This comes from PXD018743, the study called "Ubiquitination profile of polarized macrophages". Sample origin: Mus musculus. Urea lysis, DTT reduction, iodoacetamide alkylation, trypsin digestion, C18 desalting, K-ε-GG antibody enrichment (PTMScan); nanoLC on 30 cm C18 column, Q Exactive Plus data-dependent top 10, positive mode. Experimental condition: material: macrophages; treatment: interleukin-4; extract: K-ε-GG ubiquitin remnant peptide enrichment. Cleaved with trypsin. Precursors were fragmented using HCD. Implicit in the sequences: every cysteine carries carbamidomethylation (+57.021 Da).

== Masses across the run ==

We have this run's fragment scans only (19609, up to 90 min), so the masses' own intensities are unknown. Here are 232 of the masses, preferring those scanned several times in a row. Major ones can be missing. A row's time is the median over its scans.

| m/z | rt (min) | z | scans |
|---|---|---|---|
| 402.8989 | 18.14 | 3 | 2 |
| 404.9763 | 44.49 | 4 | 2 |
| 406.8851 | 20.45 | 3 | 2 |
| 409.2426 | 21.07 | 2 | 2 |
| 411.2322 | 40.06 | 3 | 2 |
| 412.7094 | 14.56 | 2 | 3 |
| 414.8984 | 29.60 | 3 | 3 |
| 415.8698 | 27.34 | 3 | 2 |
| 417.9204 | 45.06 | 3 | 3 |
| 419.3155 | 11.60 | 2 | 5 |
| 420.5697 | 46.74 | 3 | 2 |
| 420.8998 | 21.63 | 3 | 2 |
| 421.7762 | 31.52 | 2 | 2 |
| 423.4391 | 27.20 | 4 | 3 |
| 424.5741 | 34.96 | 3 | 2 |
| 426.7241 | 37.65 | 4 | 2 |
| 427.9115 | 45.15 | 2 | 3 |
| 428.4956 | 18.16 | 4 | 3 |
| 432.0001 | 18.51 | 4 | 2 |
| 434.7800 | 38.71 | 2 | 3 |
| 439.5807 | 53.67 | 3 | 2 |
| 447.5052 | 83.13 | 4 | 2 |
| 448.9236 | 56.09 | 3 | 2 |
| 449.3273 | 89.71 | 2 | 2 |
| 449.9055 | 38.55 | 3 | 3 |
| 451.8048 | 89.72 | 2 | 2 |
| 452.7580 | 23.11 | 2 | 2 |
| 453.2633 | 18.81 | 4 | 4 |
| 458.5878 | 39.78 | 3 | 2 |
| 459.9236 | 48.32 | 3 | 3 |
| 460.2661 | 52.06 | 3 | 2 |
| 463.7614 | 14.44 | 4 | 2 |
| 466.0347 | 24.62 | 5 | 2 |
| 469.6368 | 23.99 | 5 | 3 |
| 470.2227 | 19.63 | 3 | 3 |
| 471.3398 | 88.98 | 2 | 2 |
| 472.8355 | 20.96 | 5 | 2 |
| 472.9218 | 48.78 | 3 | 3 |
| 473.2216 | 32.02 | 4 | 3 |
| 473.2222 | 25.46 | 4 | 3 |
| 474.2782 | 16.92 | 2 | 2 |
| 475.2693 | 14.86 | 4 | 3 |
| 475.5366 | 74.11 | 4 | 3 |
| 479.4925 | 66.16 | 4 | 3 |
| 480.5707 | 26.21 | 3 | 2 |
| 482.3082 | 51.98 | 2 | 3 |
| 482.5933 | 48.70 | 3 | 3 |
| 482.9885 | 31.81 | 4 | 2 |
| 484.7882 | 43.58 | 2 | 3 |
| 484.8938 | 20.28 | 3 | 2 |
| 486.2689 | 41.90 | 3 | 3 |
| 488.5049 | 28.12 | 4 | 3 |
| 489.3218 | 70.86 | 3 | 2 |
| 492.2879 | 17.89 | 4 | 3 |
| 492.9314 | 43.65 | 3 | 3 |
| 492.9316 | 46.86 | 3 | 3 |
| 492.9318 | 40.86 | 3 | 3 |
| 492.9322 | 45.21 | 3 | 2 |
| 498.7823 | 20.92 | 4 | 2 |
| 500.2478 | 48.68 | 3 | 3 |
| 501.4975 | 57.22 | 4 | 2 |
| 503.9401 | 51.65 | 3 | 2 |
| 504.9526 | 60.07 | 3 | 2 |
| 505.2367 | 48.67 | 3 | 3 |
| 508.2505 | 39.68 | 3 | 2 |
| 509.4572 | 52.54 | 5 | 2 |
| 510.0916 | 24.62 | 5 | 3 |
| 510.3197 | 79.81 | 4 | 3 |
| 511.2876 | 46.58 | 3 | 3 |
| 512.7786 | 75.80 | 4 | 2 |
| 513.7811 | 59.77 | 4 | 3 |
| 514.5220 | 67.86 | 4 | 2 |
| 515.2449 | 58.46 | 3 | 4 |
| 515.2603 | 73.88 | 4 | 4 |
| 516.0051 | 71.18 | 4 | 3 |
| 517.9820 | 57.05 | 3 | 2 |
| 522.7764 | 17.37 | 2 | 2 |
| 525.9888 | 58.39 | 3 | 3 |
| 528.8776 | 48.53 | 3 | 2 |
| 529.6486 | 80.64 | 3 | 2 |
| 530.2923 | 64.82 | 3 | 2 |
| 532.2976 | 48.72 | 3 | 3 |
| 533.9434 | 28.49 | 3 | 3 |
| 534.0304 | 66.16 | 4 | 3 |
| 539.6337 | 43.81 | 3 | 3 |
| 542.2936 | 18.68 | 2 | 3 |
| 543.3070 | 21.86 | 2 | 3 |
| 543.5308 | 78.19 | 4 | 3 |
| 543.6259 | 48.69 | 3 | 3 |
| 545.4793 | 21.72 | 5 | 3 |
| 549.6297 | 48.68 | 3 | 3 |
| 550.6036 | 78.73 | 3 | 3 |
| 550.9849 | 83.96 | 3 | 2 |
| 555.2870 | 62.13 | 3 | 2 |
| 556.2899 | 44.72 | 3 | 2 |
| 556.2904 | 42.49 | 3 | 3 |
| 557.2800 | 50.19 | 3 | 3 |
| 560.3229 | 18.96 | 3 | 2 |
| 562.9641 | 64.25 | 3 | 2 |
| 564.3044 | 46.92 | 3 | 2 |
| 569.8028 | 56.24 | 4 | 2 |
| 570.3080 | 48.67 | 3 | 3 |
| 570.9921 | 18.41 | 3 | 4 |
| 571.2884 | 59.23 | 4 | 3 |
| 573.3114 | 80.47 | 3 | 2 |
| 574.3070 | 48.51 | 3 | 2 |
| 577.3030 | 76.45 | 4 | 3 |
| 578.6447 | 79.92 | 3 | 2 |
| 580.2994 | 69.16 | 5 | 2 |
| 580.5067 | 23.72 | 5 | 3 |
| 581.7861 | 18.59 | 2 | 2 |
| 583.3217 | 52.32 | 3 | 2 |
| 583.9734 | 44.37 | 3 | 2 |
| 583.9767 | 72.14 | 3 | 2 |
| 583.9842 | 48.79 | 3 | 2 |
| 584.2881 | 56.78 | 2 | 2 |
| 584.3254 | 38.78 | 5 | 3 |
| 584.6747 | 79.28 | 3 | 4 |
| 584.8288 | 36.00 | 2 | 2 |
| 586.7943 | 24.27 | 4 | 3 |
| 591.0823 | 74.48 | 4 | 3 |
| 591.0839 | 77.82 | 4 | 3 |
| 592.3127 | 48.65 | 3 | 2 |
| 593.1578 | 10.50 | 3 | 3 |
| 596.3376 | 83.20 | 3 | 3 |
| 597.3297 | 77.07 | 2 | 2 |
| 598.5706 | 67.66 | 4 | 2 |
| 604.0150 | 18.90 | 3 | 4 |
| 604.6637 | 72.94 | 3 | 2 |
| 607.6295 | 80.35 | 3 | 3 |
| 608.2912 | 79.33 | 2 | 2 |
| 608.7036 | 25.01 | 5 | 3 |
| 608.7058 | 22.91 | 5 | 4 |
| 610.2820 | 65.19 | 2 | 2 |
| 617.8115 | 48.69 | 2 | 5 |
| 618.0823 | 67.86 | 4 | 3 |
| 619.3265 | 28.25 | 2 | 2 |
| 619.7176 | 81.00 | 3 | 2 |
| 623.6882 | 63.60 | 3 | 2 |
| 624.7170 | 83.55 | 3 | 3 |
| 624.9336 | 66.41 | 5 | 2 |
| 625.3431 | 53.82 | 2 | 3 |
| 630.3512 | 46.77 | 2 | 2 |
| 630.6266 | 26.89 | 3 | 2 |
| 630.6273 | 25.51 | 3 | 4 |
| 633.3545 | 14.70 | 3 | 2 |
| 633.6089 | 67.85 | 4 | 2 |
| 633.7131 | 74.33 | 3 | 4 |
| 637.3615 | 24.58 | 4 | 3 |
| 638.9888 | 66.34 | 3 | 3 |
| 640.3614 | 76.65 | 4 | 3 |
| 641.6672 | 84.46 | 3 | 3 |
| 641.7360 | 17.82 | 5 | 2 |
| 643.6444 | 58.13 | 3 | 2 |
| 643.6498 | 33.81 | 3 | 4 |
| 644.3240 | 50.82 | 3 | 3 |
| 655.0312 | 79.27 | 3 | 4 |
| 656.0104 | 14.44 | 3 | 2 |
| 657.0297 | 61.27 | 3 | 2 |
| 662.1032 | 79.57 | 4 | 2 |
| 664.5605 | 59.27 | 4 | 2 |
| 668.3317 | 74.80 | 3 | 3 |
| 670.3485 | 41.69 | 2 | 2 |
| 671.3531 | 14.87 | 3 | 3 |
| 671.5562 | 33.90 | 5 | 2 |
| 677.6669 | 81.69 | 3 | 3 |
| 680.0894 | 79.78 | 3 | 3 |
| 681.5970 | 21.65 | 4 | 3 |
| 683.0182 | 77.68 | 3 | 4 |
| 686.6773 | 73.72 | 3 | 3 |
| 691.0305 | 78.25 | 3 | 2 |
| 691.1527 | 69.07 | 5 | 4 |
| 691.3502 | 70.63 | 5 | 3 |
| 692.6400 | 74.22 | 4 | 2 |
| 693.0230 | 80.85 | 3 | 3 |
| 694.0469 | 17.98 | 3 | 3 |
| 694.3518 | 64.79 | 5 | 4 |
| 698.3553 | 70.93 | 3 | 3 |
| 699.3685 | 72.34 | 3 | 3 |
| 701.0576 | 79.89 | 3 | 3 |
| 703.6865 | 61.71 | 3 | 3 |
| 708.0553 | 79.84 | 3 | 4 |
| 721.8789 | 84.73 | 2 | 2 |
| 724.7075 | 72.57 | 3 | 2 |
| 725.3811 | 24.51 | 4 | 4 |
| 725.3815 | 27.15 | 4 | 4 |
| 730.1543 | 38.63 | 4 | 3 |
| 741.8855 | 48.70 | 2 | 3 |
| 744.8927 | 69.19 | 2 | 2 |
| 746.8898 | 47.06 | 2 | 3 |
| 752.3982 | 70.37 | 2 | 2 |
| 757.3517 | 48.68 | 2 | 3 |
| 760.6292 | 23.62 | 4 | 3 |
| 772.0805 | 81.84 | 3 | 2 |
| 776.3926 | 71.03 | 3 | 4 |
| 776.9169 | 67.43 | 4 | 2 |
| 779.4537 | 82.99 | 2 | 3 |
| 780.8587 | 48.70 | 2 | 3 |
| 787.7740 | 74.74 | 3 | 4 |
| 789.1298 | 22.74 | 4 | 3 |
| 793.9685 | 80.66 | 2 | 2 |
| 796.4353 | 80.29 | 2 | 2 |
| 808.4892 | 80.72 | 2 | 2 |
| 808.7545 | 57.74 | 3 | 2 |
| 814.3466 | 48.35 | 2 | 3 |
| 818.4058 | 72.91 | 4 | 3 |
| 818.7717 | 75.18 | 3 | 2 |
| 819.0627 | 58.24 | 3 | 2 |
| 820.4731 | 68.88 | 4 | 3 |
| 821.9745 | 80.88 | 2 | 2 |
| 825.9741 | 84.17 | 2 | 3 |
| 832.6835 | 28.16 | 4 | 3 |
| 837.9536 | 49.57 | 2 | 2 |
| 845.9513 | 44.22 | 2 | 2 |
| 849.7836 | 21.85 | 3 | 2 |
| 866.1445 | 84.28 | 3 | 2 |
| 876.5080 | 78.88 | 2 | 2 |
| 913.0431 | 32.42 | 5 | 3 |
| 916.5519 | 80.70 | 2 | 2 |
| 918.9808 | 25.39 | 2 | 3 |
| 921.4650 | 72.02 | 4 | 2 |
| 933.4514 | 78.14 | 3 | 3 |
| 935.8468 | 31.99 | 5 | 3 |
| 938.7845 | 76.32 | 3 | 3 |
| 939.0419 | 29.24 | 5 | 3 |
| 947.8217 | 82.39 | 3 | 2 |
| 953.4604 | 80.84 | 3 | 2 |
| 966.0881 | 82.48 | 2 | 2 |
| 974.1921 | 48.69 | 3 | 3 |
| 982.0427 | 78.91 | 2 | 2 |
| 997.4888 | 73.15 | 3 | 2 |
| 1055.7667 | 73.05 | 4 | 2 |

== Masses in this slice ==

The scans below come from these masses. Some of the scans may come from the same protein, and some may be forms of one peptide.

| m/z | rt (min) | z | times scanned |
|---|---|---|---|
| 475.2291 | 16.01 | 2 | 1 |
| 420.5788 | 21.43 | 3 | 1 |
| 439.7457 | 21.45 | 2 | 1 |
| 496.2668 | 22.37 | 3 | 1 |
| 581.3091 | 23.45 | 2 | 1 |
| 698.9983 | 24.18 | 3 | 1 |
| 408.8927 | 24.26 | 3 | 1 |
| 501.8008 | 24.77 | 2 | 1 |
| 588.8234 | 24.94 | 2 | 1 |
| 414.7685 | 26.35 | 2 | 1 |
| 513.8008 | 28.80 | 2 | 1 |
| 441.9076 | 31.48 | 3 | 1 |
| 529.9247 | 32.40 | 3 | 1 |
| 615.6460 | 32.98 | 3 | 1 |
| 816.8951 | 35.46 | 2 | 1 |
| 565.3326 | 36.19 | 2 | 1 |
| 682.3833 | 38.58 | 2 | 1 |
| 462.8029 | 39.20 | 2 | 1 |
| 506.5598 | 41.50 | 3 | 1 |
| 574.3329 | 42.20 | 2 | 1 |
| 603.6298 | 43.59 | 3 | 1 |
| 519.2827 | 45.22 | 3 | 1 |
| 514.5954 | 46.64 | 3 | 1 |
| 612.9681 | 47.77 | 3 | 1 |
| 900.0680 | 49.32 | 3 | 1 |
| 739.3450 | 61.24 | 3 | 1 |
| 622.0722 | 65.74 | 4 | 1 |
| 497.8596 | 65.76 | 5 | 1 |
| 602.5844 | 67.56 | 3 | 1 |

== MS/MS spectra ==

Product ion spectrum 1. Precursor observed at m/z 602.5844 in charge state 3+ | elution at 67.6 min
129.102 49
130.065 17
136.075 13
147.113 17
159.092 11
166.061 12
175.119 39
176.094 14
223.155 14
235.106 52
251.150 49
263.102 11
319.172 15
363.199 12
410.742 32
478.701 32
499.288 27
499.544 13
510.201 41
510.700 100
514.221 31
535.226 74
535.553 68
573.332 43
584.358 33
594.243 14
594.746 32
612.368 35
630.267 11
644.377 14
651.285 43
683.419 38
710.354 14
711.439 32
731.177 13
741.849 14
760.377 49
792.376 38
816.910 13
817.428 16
Proposed peptide: unknown

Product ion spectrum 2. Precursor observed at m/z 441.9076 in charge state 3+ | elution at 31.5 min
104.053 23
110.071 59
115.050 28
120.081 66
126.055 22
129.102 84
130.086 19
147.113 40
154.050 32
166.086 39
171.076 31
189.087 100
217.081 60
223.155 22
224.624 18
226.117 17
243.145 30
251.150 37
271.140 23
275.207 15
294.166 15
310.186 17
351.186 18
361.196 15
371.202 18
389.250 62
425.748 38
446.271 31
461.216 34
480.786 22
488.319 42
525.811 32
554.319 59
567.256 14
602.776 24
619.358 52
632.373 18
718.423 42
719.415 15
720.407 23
Proposed peptide: SEFK(gg)VMVNKK (confidence 99%)
Protein: Galectin-9 (Lgals9, O08573)
Fragment annotation:
104.053: Imm-M
120.081: Imm-F
129.102: y1-18
130.086: y1-17
147.113: y1
189.087: a2
217.081: b2
243.145: int. NK
275.207: y2
310.186: y5(2+)
389.250: y3
480.786: y7(2+)
488.319: y4
554.319: y8(2+)
619.358: y5
718.423: y6

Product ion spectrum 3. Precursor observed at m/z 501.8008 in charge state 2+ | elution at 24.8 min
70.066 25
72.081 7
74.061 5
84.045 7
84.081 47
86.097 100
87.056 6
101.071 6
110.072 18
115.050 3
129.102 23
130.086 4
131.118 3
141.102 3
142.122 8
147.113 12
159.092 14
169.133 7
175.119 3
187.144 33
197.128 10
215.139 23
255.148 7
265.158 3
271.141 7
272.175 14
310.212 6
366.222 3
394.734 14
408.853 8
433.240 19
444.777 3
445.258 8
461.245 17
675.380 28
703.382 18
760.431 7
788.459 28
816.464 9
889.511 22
Proposed peptide: LTLK(gg)GTQK (confidence 99%)
Protein: Golgi SNAP receptor complex member 2 (Gosr2, O35166)
Fragment annotation:
74.061: Imm-T
84.045: Imm-Q-17
84.081: Imm-K-17
86.097: Imm-L/I
101.071: Imm-Q
129.102: y1-18
130.086: y1-17
147.113: y1
187.144: a2
197.128: b2-18
215.139: b2
310.212: b3-18
394.734: y6(2+)
433.240: y4
445.258: y7(2+)
675.380: y5
788.459: y6
889.511: y7

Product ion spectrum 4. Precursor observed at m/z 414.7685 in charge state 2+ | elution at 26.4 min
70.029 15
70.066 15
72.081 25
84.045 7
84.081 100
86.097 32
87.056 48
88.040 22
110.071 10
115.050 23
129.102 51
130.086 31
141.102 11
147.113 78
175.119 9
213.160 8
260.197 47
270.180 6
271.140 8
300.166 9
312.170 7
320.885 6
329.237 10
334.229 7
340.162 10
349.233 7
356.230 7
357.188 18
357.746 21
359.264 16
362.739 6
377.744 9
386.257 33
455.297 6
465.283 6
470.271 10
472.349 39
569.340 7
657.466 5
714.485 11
Proposed peptide: GGK(gg)LVIK (confidence 99%)
Protein: Cell migration-inducing and hyaluronan-binding protein (Cemip, Q8BI06)
Fragment annotation:
72.081: Imm-V
84.081: Imm-K-17
86.097: Imm-L/I
87.056: a2
115.050: b2
129.102: y1-18
130.086: y1-17
147.113: y1
213.160: int. LV
260.197: y2
300.166: int. GK(gg)
340.162: b3-17
349.233: y5-17(2+)
356.230: int. K(gg)L
357.188: b3
357.746: y5(2+)
359.264: y3
377.744: y6-17(2+)
386.257: y6(2+)
455.297: int. K(gg)LV
470.271: b4
472.349: y4
569.340: b5
714.485: y5

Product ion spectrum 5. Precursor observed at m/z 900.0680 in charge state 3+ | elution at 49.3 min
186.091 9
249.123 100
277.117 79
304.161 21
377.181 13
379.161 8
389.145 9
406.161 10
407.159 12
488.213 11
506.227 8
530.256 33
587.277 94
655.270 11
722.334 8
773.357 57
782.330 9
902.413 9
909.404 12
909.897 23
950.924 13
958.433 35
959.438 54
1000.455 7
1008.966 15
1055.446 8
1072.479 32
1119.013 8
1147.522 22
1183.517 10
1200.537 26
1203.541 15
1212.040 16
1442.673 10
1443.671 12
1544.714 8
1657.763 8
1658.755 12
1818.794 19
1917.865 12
Proposed peptide: FEEGGYVVCNTK(gg)QNGQWGPEER (confidence 99%)
Protein: Galectin-9 (Lgals9, O08573)
Fragment annotation:
249.123: a2
277.117: b2
304.161: y2
377.181: int. GGYV
406.161: b3
530.256: y4
587.277: y5
773.357: y6
782.330: b7
909.404: y14(2+)
958.433: y8
1055.446: y9-17
1072.479: y9
1183.517: y10-17
1200.537: y10
1442.673: y11
1443.671: y11 isotope
1657.763: y13
1658.755: y13 isotope

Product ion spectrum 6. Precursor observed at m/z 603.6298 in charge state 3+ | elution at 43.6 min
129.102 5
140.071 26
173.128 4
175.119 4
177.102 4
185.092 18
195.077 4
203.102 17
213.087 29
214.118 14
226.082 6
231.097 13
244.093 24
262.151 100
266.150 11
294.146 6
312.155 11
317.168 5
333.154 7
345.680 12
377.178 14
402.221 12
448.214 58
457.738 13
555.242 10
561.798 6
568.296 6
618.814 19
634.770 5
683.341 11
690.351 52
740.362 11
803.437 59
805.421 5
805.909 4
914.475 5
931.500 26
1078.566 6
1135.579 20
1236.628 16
Proposed peptide: ETVNETGFQLK(gg)ADSR (confidence 99%)
Protein: Sorting nexin-4 (Snx4, Q91YJ2)
Fragment annotation:
175.119: y1
203.102: a2
213.087: b2-18
214.118: int. VN
226.082: int. NE-18
231.097: b2
244.093: int. NE
262.151: y2
312.155: b3-18
333.154: int. GFQ
345.680: y5(2+)
377.178: y3
402.221: y6(2+)
448.214: y4
457.738: y7-17(2+)
555.242: b5-18
568.296: y9(2+)
618.814: y10(2+)
683.341: y11(2+)
690.351: y5
740.362: y12(2+)
803.437: y6
914.475: y7-17
931.500: y7
1078.566: y8
1135.579: y9
1236.628: y10

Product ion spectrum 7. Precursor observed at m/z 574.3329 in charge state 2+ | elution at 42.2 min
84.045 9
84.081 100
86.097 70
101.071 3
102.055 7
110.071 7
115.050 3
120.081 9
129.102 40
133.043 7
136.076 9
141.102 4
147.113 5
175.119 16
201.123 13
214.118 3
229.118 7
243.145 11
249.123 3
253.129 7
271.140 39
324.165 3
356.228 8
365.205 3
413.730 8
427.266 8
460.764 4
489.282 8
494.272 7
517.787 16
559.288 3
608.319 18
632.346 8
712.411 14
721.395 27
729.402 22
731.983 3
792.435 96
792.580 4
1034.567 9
Proposed peptide: LK(gg)ALNATFR (confidence 99%)
Protein: Sorting nexin-4 (Snx4, Q91YJ2)
Fragment annotation:
86.097: Imm-L/I
120.081: Imm-F
175.119: y1
249.123: int. TF
356.228: b2
427.266: b3
494.272: y4
517.787: y8(2+)
608.319: y5
721.395: y6
792.435: y7
1034.567: y8

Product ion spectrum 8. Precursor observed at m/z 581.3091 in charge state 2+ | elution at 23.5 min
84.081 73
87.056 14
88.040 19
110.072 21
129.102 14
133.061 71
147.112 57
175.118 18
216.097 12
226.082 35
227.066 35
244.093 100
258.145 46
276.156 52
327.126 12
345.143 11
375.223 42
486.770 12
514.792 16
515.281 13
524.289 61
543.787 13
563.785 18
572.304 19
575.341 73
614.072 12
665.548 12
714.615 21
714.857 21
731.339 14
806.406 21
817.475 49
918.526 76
Proposed peptide: DQTK(gg)SIVEK (confidence 99%)
Protein: Reticulon-3 (Rtn3, Q9ES97)
Fragment annotation:
84.081: Imm-K-17
88.040: a1
129.102: y1-18
147.112: y1
216.097: a2
226.082: b2-18
227.066: b2-17
244.093: b2
258.145: y2-18
276.156: y2
327.126: b3-18
345.143: b3
375.223: y3
514.792: y8-18(2+)
515.281: y8-17(2+)
572.304: parent-18(2+)
575.341: y5
817.475: y6
918.526: y7

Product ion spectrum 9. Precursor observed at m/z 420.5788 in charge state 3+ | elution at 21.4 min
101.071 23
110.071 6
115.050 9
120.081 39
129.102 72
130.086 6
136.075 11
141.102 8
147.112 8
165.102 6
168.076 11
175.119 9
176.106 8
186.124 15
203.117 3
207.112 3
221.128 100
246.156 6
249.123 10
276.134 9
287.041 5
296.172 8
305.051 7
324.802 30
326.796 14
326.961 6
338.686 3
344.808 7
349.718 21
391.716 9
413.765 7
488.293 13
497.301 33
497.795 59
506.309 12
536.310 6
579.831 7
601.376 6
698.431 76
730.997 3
Proposed peptide: TFQGKPIK(gg)AR (confidence 99%)
Protein: La-related protein 4B (Larp4b, Q6A0A2)
Fragment annotation:
101.071: Imm-Q
120.081: Imm-F
175.119: y1
186.124: int. GK
221.128: a2
246.156: y2
249.123: b2
276.134: int. FQ
349.718: y5(2+)
413.765: y6(2+)
488.293: y3
497.795: y8-17(2+)
506.309: y8(2+)
601.376: y4
698.431: y5

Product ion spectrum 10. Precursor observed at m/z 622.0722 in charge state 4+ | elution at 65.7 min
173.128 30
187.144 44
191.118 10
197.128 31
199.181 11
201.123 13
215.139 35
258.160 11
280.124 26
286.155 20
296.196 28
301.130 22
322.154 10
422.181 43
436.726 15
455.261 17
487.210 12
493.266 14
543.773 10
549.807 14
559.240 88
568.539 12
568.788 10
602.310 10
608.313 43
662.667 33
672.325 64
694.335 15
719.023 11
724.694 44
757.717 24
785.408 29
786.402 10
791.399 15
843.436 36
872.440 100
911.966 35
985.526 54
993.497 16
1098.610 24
Proposed peptide: LTVWYHSDEQKLISIIHSCR (confidence 99%)
Protein: Extended synaptotagmin-1 (Esyt1, Q3U7R1)
Fragment annotation:
173.128: int. TV-28
187.144: a2
197.128: b2-18
201.123: int. TV
215.139: b2
258.160: int. VW-28
280.124: y4(2+)
286.155: int. VW
296.196: b3-18
301.130: int. YH
422.181: y3
436.726: y7(2+)
487.210: int. WYH
493.266: y8(2+)
543.773: y17(4+)
549.807: y9(2+)
559.240: y4
568.539: y18(4+)
568.788: y18(4+) isotope
608.313: y15(3+)
662.667: y16(3+)
672.325: y5
694.335: b11(2+)
724.694: y17(3+)
757.717: y18(3+)
785.408: y6
791.399: y19(3+)
843.436: y14(2+)
872.440: y7
911.966: y15(2+)
985.526: y8
993.497: y16(2+)
1098.610: y9

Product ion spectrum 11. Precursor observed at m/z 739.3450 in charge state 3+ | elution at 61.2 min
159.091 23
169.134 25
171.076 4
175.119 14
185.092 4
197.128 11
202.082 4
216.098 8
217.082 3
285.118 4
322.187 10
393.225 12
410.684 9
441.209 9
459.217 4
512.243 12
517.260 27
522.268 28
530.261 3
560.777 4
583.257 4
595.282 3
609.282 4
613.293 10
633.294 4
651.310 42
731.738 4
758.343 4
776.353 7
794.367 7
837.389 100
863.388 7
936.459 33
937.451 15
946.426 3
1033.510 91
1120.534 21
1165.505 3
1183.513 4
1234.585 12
Proposed peptide: ESK(gg)ATYSTNSPVWEEAFR (confidence 99%)
Protein: Extended synaptotagmin-1 (Esyt1, Q3U7R1)
Fragment annotation:
159.091: Imm-W
169.134: int. PV-28
175.119: y1
185.092: int. SP
197.128: int. PV
202.082: int. NS
216.098: int. TN
217.082: b2
322.187: y2
393.225: y3
410.684: y6-17(2+)
441.209: b7(2+)
459.217: b3
512.243: b4-18
517.260: y8(2+)
522.268: y4
530.261: b4
560.777: y9(2+)
583.257: b10-18(2+)
609.282: y10-17(2+)
613.293: b5-18
633.294: y5-18
651.310: y5
776.353: b6-18
794.367: b6
837.389: y6
863.388: b7-18
936.459: y7
1033.510: y8
1120.534: y9
1165.505: b10-18
1183.513: b10
1234.585: y10

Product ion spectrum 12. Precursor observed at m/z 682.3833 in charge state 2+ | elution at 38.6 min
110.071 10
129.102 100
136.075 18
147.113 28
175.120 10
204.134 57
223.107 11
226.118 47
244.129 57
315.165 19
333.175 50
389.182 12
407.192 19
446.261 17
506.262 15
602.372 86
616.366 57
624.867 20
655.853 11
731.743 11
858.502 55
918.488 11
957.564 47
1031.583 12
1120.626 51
Proposed peptide: DKYVK(gg)GLIEGK (confidence 99%)
Protein: Extended synaptotagmin-1 (Esyt1, Q3U7R1)
Fragment annotation:
129.102: y1-18
136.075: Imm-Y
147.113: y1
204.134: y2
226.118: b2-18
244.129: b2
315.165: y3-18
333.175: y3
389.182: b3-18
407.192: b3
446.261: y4
506.262: b4
616.366: y6
624.867: y10(2+)
858.502: y7
957.564: y8
1031.583: b8
1120.626: y9

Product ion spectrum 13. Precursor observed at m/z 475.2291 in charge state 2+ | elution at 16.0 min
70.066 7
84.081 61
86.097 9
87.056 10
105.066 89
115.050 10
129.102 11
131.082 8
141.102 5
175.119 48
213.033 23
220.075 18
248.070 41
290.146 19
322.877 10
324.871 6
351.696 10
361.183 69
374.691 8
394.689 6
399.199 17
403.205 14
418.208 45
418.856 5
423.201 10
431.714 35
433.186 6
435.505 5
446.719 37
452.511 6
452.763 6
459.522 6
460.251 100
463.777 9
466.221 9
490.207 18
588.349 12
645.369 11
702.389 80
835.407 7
Proposed peptide: SCK(gg)VADR (confidence 99%)
Protein: SOSS complex subunit B2 (Nabp1, Q8BGW5)
Fragment annotation:
175.119: y1
220.075: a2
248.070: b2
290.146: y2
351.696: y5(2+)
361.183: y3
423.201: y6-17(2+)
431.714: y6(2+)
460.251: y4
466.221: parent-18(2+)
490.207: b3
702.389: y5

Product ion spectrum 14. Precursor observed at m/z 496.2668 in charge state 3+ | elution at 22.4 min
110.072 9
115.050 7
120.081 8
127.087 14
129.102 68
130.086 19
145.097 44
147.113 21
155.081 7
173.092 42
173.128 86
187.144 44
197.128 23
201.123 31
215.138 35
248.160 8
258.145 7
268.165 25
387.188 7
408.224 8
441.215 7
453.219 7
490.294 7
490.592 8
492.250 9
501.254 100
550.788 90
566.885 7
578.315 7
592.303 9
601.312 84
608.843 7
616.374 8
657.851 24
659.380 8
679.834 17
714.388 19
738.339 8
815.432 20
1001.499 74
Proposed peptide: ATITVGETSHK(gg)TK (confidence 99%)
Protein: Extended synaptotagmin-1 (Esyt1, Q3U7R1)
Fragment annotation:
110.072: Imm-H
129.102: y1-18
130.086: y1-17
145.097: a2
147.113: y1
155.081: b2-18
173.092: b2
173.128: int. TV-28
187.144: int. TI-28
197.128: int. TI-18
201.123: int. TV
215.138: int. TI
248.160: y2
258.145: int. TVG
268.165: b3-18
387.188: int. TVGE
408.224: y6(2+)
490.294: y3
490.592: parent-17(3+)
492.250: y8-18(2+)
501.254: y8(2+)
550.788: y9(2+)
592.303: y10-18(2+)
601.312: y10(2+)
657.851: y11(2+)
714.388: y5
815.432: y6
1001.499: y8

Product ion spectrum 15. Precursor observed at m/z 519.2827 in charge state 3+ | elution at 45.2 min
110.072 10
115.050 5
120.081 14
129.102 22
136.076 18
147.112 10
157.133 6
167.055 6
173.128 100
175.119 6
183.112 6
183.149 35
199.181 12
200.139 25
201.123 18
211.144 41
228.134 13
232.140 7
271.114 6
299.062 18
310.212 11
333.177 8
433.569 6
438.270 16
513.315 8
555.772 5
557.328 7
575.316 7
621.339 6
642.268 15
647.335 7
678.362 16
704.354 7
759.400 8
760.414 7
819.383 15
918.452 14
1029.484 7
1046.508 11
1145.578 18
Proposed peptide: SLPLVQVDEK(gg)GEK (confidence 99%)
Protein: La-related protein 4B (Larp4b, Q6A0A2)
Fragment annotation:
129.102: y1-18
147.112: y1
173.128: a2
183.112: b2-18
183.149: int. LP-28
200.139: int. VQ-28
201.123: b2
211.144: int. LP
228.134: int. VQ
310.212: int. PLV
333.177: y3
438.270: int. PLVQ
575.316: y4
678.362: y11(2+)
704.354: y5
819.383: y6
918.452: y7
1029.484: y8-17
1046.508: y8
1145.578: y9

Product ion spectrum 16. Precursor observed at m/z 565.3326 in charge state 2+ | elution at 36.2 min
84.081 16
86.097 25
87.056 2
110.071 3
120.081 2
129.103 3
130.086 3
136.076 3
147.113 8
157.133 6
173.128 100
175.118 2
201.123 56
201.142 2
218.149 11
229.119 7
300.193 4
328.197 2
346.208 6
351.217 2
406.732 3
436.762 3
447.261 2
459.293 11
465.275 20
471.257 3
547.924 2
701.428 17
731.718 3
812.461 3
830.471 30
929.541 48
Proposed peptide: SIVEK(gg)IQAK (confidence 99%)
Protein: Reticulon-3 (Rtn3, Q9ES97)
Fragment annotation:
84.081: Imm-K-17
86.097: Imm-L/I
129.103: y1-18
130.086: y1-17
147.113: y1
173.128: a2
201.123: b2
218.149: y2
229.119: int. VE
300.193: b3
328.197: y3-18
346.208: y3
351.217: y5(2+)
406.732: y6-18(2+)
459.293: y4
465.275: y7(2+)
471.257: int. VEK(gg)
701.428: y5
812.461: y6-18
830.471: y6
929.541: y7

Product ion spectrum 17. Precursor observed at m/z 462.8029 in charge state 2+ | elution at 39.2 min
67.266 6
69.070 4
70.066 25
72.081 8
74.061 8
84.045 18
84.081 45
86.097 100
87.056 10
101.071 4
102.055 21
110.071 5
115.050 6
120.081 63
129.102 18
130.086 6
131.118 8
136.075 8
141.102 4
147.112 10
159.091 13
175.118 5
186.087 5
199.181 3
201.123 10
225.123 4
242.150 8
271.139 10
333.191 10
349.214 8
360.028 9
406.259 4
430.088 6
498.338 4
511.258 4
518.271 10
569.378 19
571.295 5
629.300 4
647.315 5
Proposed peptide: IK(gg)ALLPR (confidence 40%); else LK(gg)ALLPR (confidence 40%); else something else (confidence 20%)
Leucine and isoleucine cannot be told apart here.
Protein: Cell migration-inducing and hyaluronan-binding protein (Cemip, Q8BI06) (or a close relative), if the peptide is right
Fragment annotation under the best match:
70.066: Imm-P
86.097: Imm-L/I
175.118: y1
406.259: y6(2+)
498.338: y4
569.378: y5

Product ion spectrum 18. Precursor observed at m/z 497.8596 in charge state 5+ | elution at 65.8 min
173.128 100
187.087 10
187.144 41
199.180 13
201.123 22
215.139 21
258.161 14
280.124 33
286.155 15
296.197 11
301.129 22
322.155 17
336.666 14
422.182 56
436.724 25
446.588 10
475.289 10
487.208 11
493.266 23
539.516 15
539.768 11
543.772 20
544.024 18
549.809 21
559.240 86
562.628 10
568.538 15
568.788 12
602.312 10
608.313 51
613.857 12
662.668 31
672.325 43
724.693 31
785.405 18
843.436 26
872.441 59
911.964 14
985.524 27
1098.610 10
Same neutral mass as scan 10, at another charge and at about the same time. Recurring here: scan 10's y8(2+), y9, y9(2+), y14(2+), y15(2+), y15(3+), y16(3+) and y17(3+).
Proposed peptide: LTVWYHSDEQKLISIIHSCR (confidence 99%)
Protein: Extended synaptotagmin-1 (Esyt1, Q3U7R1)
Fragment annotation:
173.128: int. TV-28
187.087: y4(3+)
187.144: a2
201.123: int. TV
215.139: b2
258.161: int. VW-28
280.124: y4(2+)
286.155: int. VW
296.197: b3-18
301.129: int. YH
336.666: y5(2+)
422.182: y3
436.724: y7(2+)
487.208: int. WYH
493.266: y8(2+)
549.809: y9(2+)
559.240: y4
562.628: y14(3+)
608.313: y15(3+)
613.857: y10(2+)
662.668: y16(3+)
672.325: y5
724.693: y17(3+)
785.405: y6
843.436: y14(2+)
872.441: y7
911.964: y15(2+)
985.524: y8
1098.610: y9

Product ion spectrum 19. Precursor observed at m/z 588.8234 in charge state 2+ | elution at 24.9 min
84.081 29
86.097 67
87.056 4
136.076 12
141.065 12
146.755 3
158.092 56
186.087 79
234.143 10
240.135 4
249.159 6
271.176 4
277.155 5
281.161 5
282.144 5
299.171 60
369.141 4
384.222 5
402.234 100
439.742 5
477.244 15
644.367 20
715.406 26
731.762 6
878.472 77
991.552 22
Proposed peptide: GQILRM(ox)VTDK (confidence 25%); else something else (confidence 75%)
Protein: RING finger protein 17 (Rnf17, Q99MV7), if the peptide is right
Fragment annotation:
84.081: Imm-K-17
86.097: Imm-L/I
158.092: a2
186.087: b2
271.176: a3
281.161: b3-18
282.144: b3-17
299.171: b3
439.742: y7(2+)
878.472: y7
991.552: y8

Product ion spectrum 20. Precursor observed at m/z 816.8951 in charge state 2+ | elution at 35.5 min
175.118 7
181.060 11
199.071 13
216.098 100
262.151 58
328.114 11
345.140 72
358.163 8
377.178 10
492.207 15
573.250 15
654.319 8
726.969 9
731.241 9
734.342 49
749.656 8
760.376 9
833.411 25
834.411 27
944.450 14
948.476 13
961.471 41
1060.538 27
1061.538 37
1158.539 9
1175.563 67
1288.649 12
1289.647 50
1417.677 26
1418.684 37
Proposed peptide: SQELDVQVK(gg)DDSR (confidence 99%)
Protein: Extended synaptotagmin-1 (Esyt1, Q3U7R1)
Fragment annotation:
175.118: y1
199.071: b2-17
216.098: b2
262.151: y2
328.114: b3-17
345.140: b3
358.163: int. ELD
377.178: y3
492.207: y4
573.250: b5
734.342: y5
833.411: y6
834.411: y6 isotope
944.450: y7-17
961.471: y7
1060.538: y8
1158.539: y9-17
1175.563: y9
1288.649: y10

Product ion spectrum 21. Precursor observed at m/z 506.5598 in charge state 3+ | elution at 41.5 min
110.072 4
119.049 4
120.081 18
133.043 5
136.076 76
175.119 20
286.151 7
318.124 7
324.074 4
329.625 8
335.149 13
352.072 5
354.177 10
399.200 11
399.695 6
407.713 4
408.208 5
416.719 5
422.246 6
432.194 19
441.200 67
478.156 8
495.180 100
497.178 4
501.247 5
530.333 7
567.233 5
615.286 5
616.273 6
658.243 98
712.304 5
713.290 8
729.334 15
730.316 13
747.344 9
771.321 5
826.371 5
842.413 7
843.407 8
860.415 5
Proposed peptide: QK(gg)FDNLYCCR (confidence 99%)
Protein: Putative adenosylhomocysteinase 3 (Ahcyl2, Q68FL4) (or a close relative)
Fragment annotation:
120.081: Imm-F
133.043: Imm-C(cam)
136.076: Imm-Y
175.119: y1
318.124: y2-17
329.625: y4(2+)
335.149: y2
354.177: b2-17
478.156: y3-17
495.180: y3
501.247: b3-17
615.286: b4-18
616.273: b4-17
658.243: y4
729.334: b5-18
730.316: b5-17
747.344: b5
771.321: y5
842.413: b6-18

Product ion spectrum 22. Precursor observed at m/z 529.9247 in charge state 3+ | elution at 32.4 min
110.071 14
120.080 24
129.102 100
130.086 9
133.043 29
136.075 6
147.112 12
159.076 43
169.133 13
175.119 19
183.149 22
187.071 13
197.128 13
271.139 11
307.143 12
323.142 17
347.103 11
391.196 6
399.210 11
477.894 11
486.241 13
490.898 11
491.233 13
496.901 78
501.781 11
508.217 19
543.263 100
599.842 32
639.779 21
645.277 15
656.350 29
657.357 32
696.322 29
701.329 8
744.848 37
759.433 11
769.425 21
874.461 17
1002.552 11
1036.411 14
Proposed peptide: VPLK(gg)EFDHSNCK (confidence 99%)
Protein: Leucine-rich repeat-containing protein 42 (Lrrc42, Q8R2U7)
Fragment annotation:
110.071: Imm-H
120.080: Imm-F
129.102: y1-18
130.086: y1-17
133.043: Imm-C(cam)
147.112: y1
169.133: a2
197.128: b2
307.143: y2
323.142: y5(2+)
496.901: y11(3+)
508.217: y4
639.779: y9(2+)
645.277: y5
696.322: y10(2+)
744.848: y11(2+)
1036.411: y8

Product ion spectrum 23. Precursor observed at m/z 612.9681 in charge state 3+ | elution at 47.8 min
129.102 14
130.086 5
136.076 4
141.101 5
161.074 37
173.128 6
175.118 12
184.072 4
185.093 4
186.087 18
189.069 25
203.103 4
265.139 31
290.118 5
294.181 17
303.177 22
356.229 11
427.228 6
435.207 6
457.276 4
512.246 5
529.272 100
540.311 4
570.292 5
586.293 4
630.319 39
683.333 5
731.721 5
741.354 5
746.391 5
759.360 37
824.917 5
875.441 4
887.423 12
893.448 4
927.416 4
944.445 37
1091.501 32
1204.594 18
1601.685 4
Proposed peptide: GMTTK(gg)LFGQETPEQR (confidence 99%)
Protein: Sorting nexin-4 (Snx4, Q91YJ2)
Fragment annotation:
161.074: a2
175.118: y1
185.093: int. TT-18
186.087: int. GQ
189.069: b2
203.103: int. TT
265.139: y4(2+)
290.118: b3
303.177: y2
356.229: int. K(gg)L
435.207: y7-18(2+)
457.276: int. TK(gg)L
512.246: y4-17
529.272: y4
630.319: y5
741.354: y6-18
746.391: b6
759.360: y6
824.917: y13(2+)
875.441: b7-18
887.423: y7
893.448: b7
927.416: y8-17
944.445: y8
1091.501: y9
1204.594: y10

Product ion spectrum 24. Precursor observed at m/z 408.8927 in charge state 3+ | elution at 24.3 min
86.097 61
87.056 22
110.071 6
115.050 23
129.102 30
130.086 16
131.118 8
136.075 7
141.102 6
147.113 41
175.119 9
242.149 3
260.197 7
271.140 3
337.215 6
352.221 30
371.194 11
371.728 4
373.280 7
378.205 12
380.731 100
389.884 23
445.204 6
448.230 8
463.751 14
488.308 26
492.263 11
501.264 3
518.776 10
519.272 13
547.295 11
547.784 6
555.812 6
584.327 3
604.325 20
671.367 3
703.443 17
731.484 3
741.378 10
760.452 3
Proposed peptide: LQK(gg)HGVCIR (confidence 99%)
Protein: Dehydrodolichyl diphosphate synthase complex subunit Dhdds (Dhdds, Q99KU1)
Fragment annotation:
86.097: Imm-L/I
110.071: Imm-H
175.119: y1
242.149: b2
371.194: y6(2+)
448.230: y3
492.263: y7(2+)
547.295: y4
547.784: y8-17(2+)
604.325: y5
741.378: y6

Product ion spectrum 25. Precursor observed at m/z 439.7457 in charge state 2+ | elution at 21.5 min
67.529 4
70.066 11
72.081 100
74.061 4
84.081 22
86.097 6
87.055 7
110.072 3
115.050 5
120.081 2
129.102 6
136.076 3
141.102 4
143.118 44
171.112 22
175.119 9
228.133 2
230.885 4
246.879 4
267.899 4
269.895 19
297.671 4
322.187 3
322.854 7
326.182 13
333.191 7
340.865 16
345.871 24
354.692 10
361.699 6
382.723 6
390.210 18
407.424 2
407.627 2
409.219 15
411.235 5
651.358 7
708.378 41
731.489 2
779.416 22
Proposed peptide: VAGK(gg)SFR (confidence 99%)
Protein: Extended synaptotagmin-1 (Esyt1, Q3U7R1)
Fragment annotation:
72.081: Imm-V
120.081: Imm-F
143.118: a2
171.112: b2
175.119: y1
228.133: b3
322.187: y2
326.182: y4(2+)
354.692: y5(2+)
390.210: y6(2+)
409.219: y3
651.358: y4
708.378: y5
779.416: y6

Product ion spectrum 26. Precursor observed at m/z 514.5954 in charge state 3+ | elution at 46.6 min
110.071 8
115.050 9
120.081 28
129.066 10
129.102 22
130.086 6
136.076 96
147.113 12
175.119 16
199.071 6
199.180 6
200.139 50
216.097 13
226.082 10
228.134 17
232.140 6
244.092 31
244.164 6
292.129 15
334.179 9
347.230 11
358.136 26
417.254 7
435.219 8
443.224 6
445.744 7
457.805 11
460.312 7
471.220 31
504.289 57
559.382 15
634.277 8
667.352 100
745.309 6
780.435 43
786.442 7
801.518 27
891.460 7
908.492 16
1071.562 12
Proposed peptide: NENIYQIYSK(gg)R (confidence 99%)
Protein: Probable C-mannosyltransferase DPY19L4 (Dpy19l4, A2AJQ3)
Fragment annotation:
136.076: Imm-Y
175.119: y1
200.139: int. NI-28
216.097: a2
226.082: b2-18
228.134: int. NI
244.092: b2
292.129: int. YQ
334.179: y4(2+)
358.136: b3
417.254: y2
443.224: a4
445.744: y6-18(2+)
471.220: b4
504.289: y3
634.277: b5
667.352: y4
745.309: b6-17
780.435: y5
891.460: y6-17
908.492: y6
1071.562: y7

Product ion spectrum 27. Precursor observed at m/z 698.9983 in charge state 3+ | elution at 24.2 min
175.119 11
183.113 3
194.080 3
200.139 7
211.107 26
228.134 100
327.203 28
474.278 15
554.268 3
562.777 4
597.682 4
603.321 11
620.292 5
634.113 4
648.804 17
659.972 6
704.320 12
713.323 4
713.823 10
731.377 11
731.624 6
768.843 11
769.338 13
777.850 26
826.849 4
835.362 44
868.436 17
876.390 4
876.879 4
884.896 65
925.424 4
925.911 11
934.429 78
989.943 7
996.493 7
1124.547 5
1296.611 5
Proposed peptide: VQVVDEEGDQQHQEGK(gg)R (confidence 99%)
Protein: Transcription factor Sp3 (Sp3, O70494)
Fragment annotation:
175.119: y1
200.139: a2
211.107: b2-17
228.134: b2
327.203: b3
474.278: y3
554.268: y8-17(2+)
562.777: y8(2+)
603.321: y4
620.292: y9(2+)
648.804: y10(2+)
704.320: y11-18(2+)
713.323: y11(2+)
731.377: y5
768.843: y12-18(2+)
769.338: y12-17(2+)
777.850: y12(2+)
826.849: y13-17(2+)
835.362: y13(2+)
868.436: y6
876.390: y14-17(2+)
884.896: y14(2+)
925.424: y15-18(2+)
925.911: y15-17(2+)
934.429: y15(2+)
989.943: y16-17(2+)
996.493: y7
1124.547: y8
1296.611: y10

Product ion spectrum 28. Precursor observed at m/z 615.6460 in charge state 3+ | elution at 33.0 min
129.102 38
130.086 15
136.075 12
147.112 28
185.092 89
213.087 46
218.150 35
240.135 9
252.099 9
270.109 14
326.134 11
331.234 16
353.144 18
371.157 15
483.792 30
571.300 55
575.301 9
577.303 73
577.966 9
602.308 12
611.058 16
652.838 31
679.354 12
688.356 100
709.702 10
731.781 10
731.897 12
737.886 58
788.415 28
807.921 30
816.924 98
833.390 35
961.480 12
Proposed peptide: DPGTVATK(gg)KEEEDLAK (confidence 95%)
Protein: Signal transducing adapter molecule 1 (Stam, P70297)
Fragment annotation:
129.102: y1-18
130.086: y1-17
147.112: y1
185.092: a2
213.087: b2
218.150: y2
252.099: b3-18
270.109: b3
331.234: y3
353.144: b4-18
371.157: b4
571.300: b10(2+)
575.301: y5
577.303: y15(3+)
602.308: y9(2+)
652.838: y10(2+)
679.354: y11-18(2+)
688.356: y11(2+)
737.886: y12(2+)
788.415: y13(2+)
807.921: y14-18(2+)
816.924: y14(2+)
833.390: y7
961.480: y8

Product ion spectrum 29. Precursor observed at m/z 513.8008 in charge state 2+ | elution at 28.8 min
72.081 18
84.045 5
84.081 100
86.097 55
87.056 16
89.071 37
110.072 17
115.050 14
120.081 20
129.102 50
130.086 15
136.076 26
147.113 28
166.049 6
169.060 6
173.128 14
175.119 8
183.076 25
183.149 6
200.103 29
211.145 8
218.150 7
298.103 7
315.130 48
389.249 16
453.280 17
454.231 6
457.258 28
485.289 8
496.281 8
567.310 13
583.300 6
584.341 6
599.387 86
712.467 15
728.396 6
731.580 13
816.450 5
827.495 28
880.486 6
Proposed peptide: AQDLPLK(gg)K (confidence 99%)
Protein: Extended synaptotagmin-1 (Esyt1, Q3U7R1)
Fragment annotation:
84.045: Imm-Q-17
84.081: Imm-K-17
86.097: Imm-L/I
129.102: y1-18
130.086: y1-17
147.113: y1
183.076: b2-17
183.149: int. LP-28
200.103: b2
211.145: int. LP
298.103: b3-17
315.130: b3
389.249: y2
453.280: int. PLK(gg)
454.231: int. QDLP
599.387: y4
712.467: y5
827.495: y6
880.486: b7

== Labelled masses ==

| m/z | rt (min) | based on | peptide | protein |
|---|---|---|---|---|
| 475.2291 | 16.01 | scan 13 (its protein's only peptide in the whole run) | SCK(gg)VADR | Nabp1 (rests on one peptide) |
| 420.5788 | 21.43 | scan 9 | TFQGKPIK(gg)AR | Larp4b |
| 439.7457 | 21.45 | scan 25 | VAGK(gg)SFR | Esyt1 |
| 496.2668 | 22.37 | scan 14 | ATITVGETSHK(gg)TK | Esyt1 |
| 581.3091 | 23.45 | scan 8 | DQTK(gg)SIVEK | Rtn3 |
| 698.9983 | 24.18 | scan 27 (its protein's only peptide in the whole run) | VQVVDEEGDQQHQEGK(gg)R | Sp3 (rests on one peptide) |
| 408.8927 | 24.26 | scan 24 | LQK(gg)HGVCIR | Dhdds |
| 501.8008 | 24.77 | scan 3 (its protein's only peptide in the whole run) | LTLK(gg)GTQK | Gosr2 (rests on one peptide) |
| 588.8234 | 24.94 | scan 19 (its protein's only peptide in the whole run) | GQILRM(ox)VTDK (only a guess) | Rnf17, if the peptide is right (rests on one peptide) |
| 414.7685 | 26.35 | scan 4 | GGK(gg)LVIK | Cemip |
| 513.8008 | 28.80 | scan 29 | AQDLPLK(gg)K | Esyt1 |
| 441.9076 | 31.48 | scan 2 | SEFK(gg)VMVNKK | Lgals9 |
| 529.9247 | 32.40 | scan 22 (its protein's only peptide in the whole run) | VPLK(gg)EFDHSNCK | Lrrc42 (rests on one peptide) |
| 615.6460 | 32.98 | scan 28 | DPGTVATK(gg)KEEEDLAK | Stam |
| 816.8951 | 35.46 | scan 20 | SQELDVQVK(gg)DDSR | Esyt1 |
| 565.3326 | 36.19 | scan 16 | SIVEK(gg)IQAK | Rtn3 |
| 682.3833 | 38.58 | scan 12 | DKYVK(gg)GLIEGK | Esyt1 |
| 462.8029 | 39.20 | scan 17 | IK(gg)ALLPR (only a guess) | Cemip (or a close relative), if the peptide is right |
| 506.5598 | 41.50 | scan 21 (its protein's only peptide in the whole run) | QK(gg)FDNLYCCR | Ahcyl2 (or a close relative) (rests on one peptide) |
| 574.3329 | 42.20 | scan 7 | LK(gg)ALNATFR | Snx4 |
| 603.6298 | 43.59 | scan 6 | ETVNETGFQLK(gg)ADSR | Snx4 |
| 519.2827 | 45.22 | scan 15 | SLPLVQVDEK(gg)GEK | Larp4b |
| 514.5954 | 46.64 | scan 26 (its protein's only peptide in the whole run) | NENIYQIYSK(gg)R | Dpy19l4 (rests on one peptide) |
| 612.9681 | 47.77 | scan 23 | GMTTK(gg)LFGQETPEQR | Snx4 |
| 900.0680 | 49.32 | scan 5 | FEEGGYVVCNTK(gg)QNGQWGPEER | Lgals9 |
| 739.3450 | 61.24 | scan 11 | ESK(gg)ATYSTNSPVWEEAFR | Esyt1 |
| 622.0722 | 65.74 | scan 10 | LTVWYHSDEQKLISIIHSCR | Esyt1 |
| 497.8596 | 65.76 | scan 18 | LTVWYHSDEQKLISIIHSCR | Esyt1 |
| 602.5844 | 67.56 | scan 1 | no label | - |

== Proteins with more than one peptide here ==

- Scans 2 and 5: 2 peptides of Galectin-9 (Lgals9, O08573). These scans cover residues 65-86 and 107-116 of its 353 residues.
- Scans 6, 7 and 23: 3 peptides of Sorting nexin-4 (Snx4, Q91YJ2). These scans cover residues 189-212 and 357-371 of its 450 residues.
- Scans 8 and 16: 2 peptides of Reticulon-3 (Rtn3, Q9ES97). These scans cover residues 942-954 of its 964 residues.
- Scans 9 and 15: 2 peptides of La-related protein 4B (Larp4b, Q6A0A2). These scans cover residues 218-230 and 300-309 of its 741 residues.
- Scans 10, 11, 12, 14, 18, 20, 25 and 29: 7 peptides of Extended synaptotagmin-1 (Esyt1, Q3U7R1). These scans cover residues 335-345, 477-484, 503-520, 528-540, 669-675, 810-822 and 965-984 of its 1092 residues.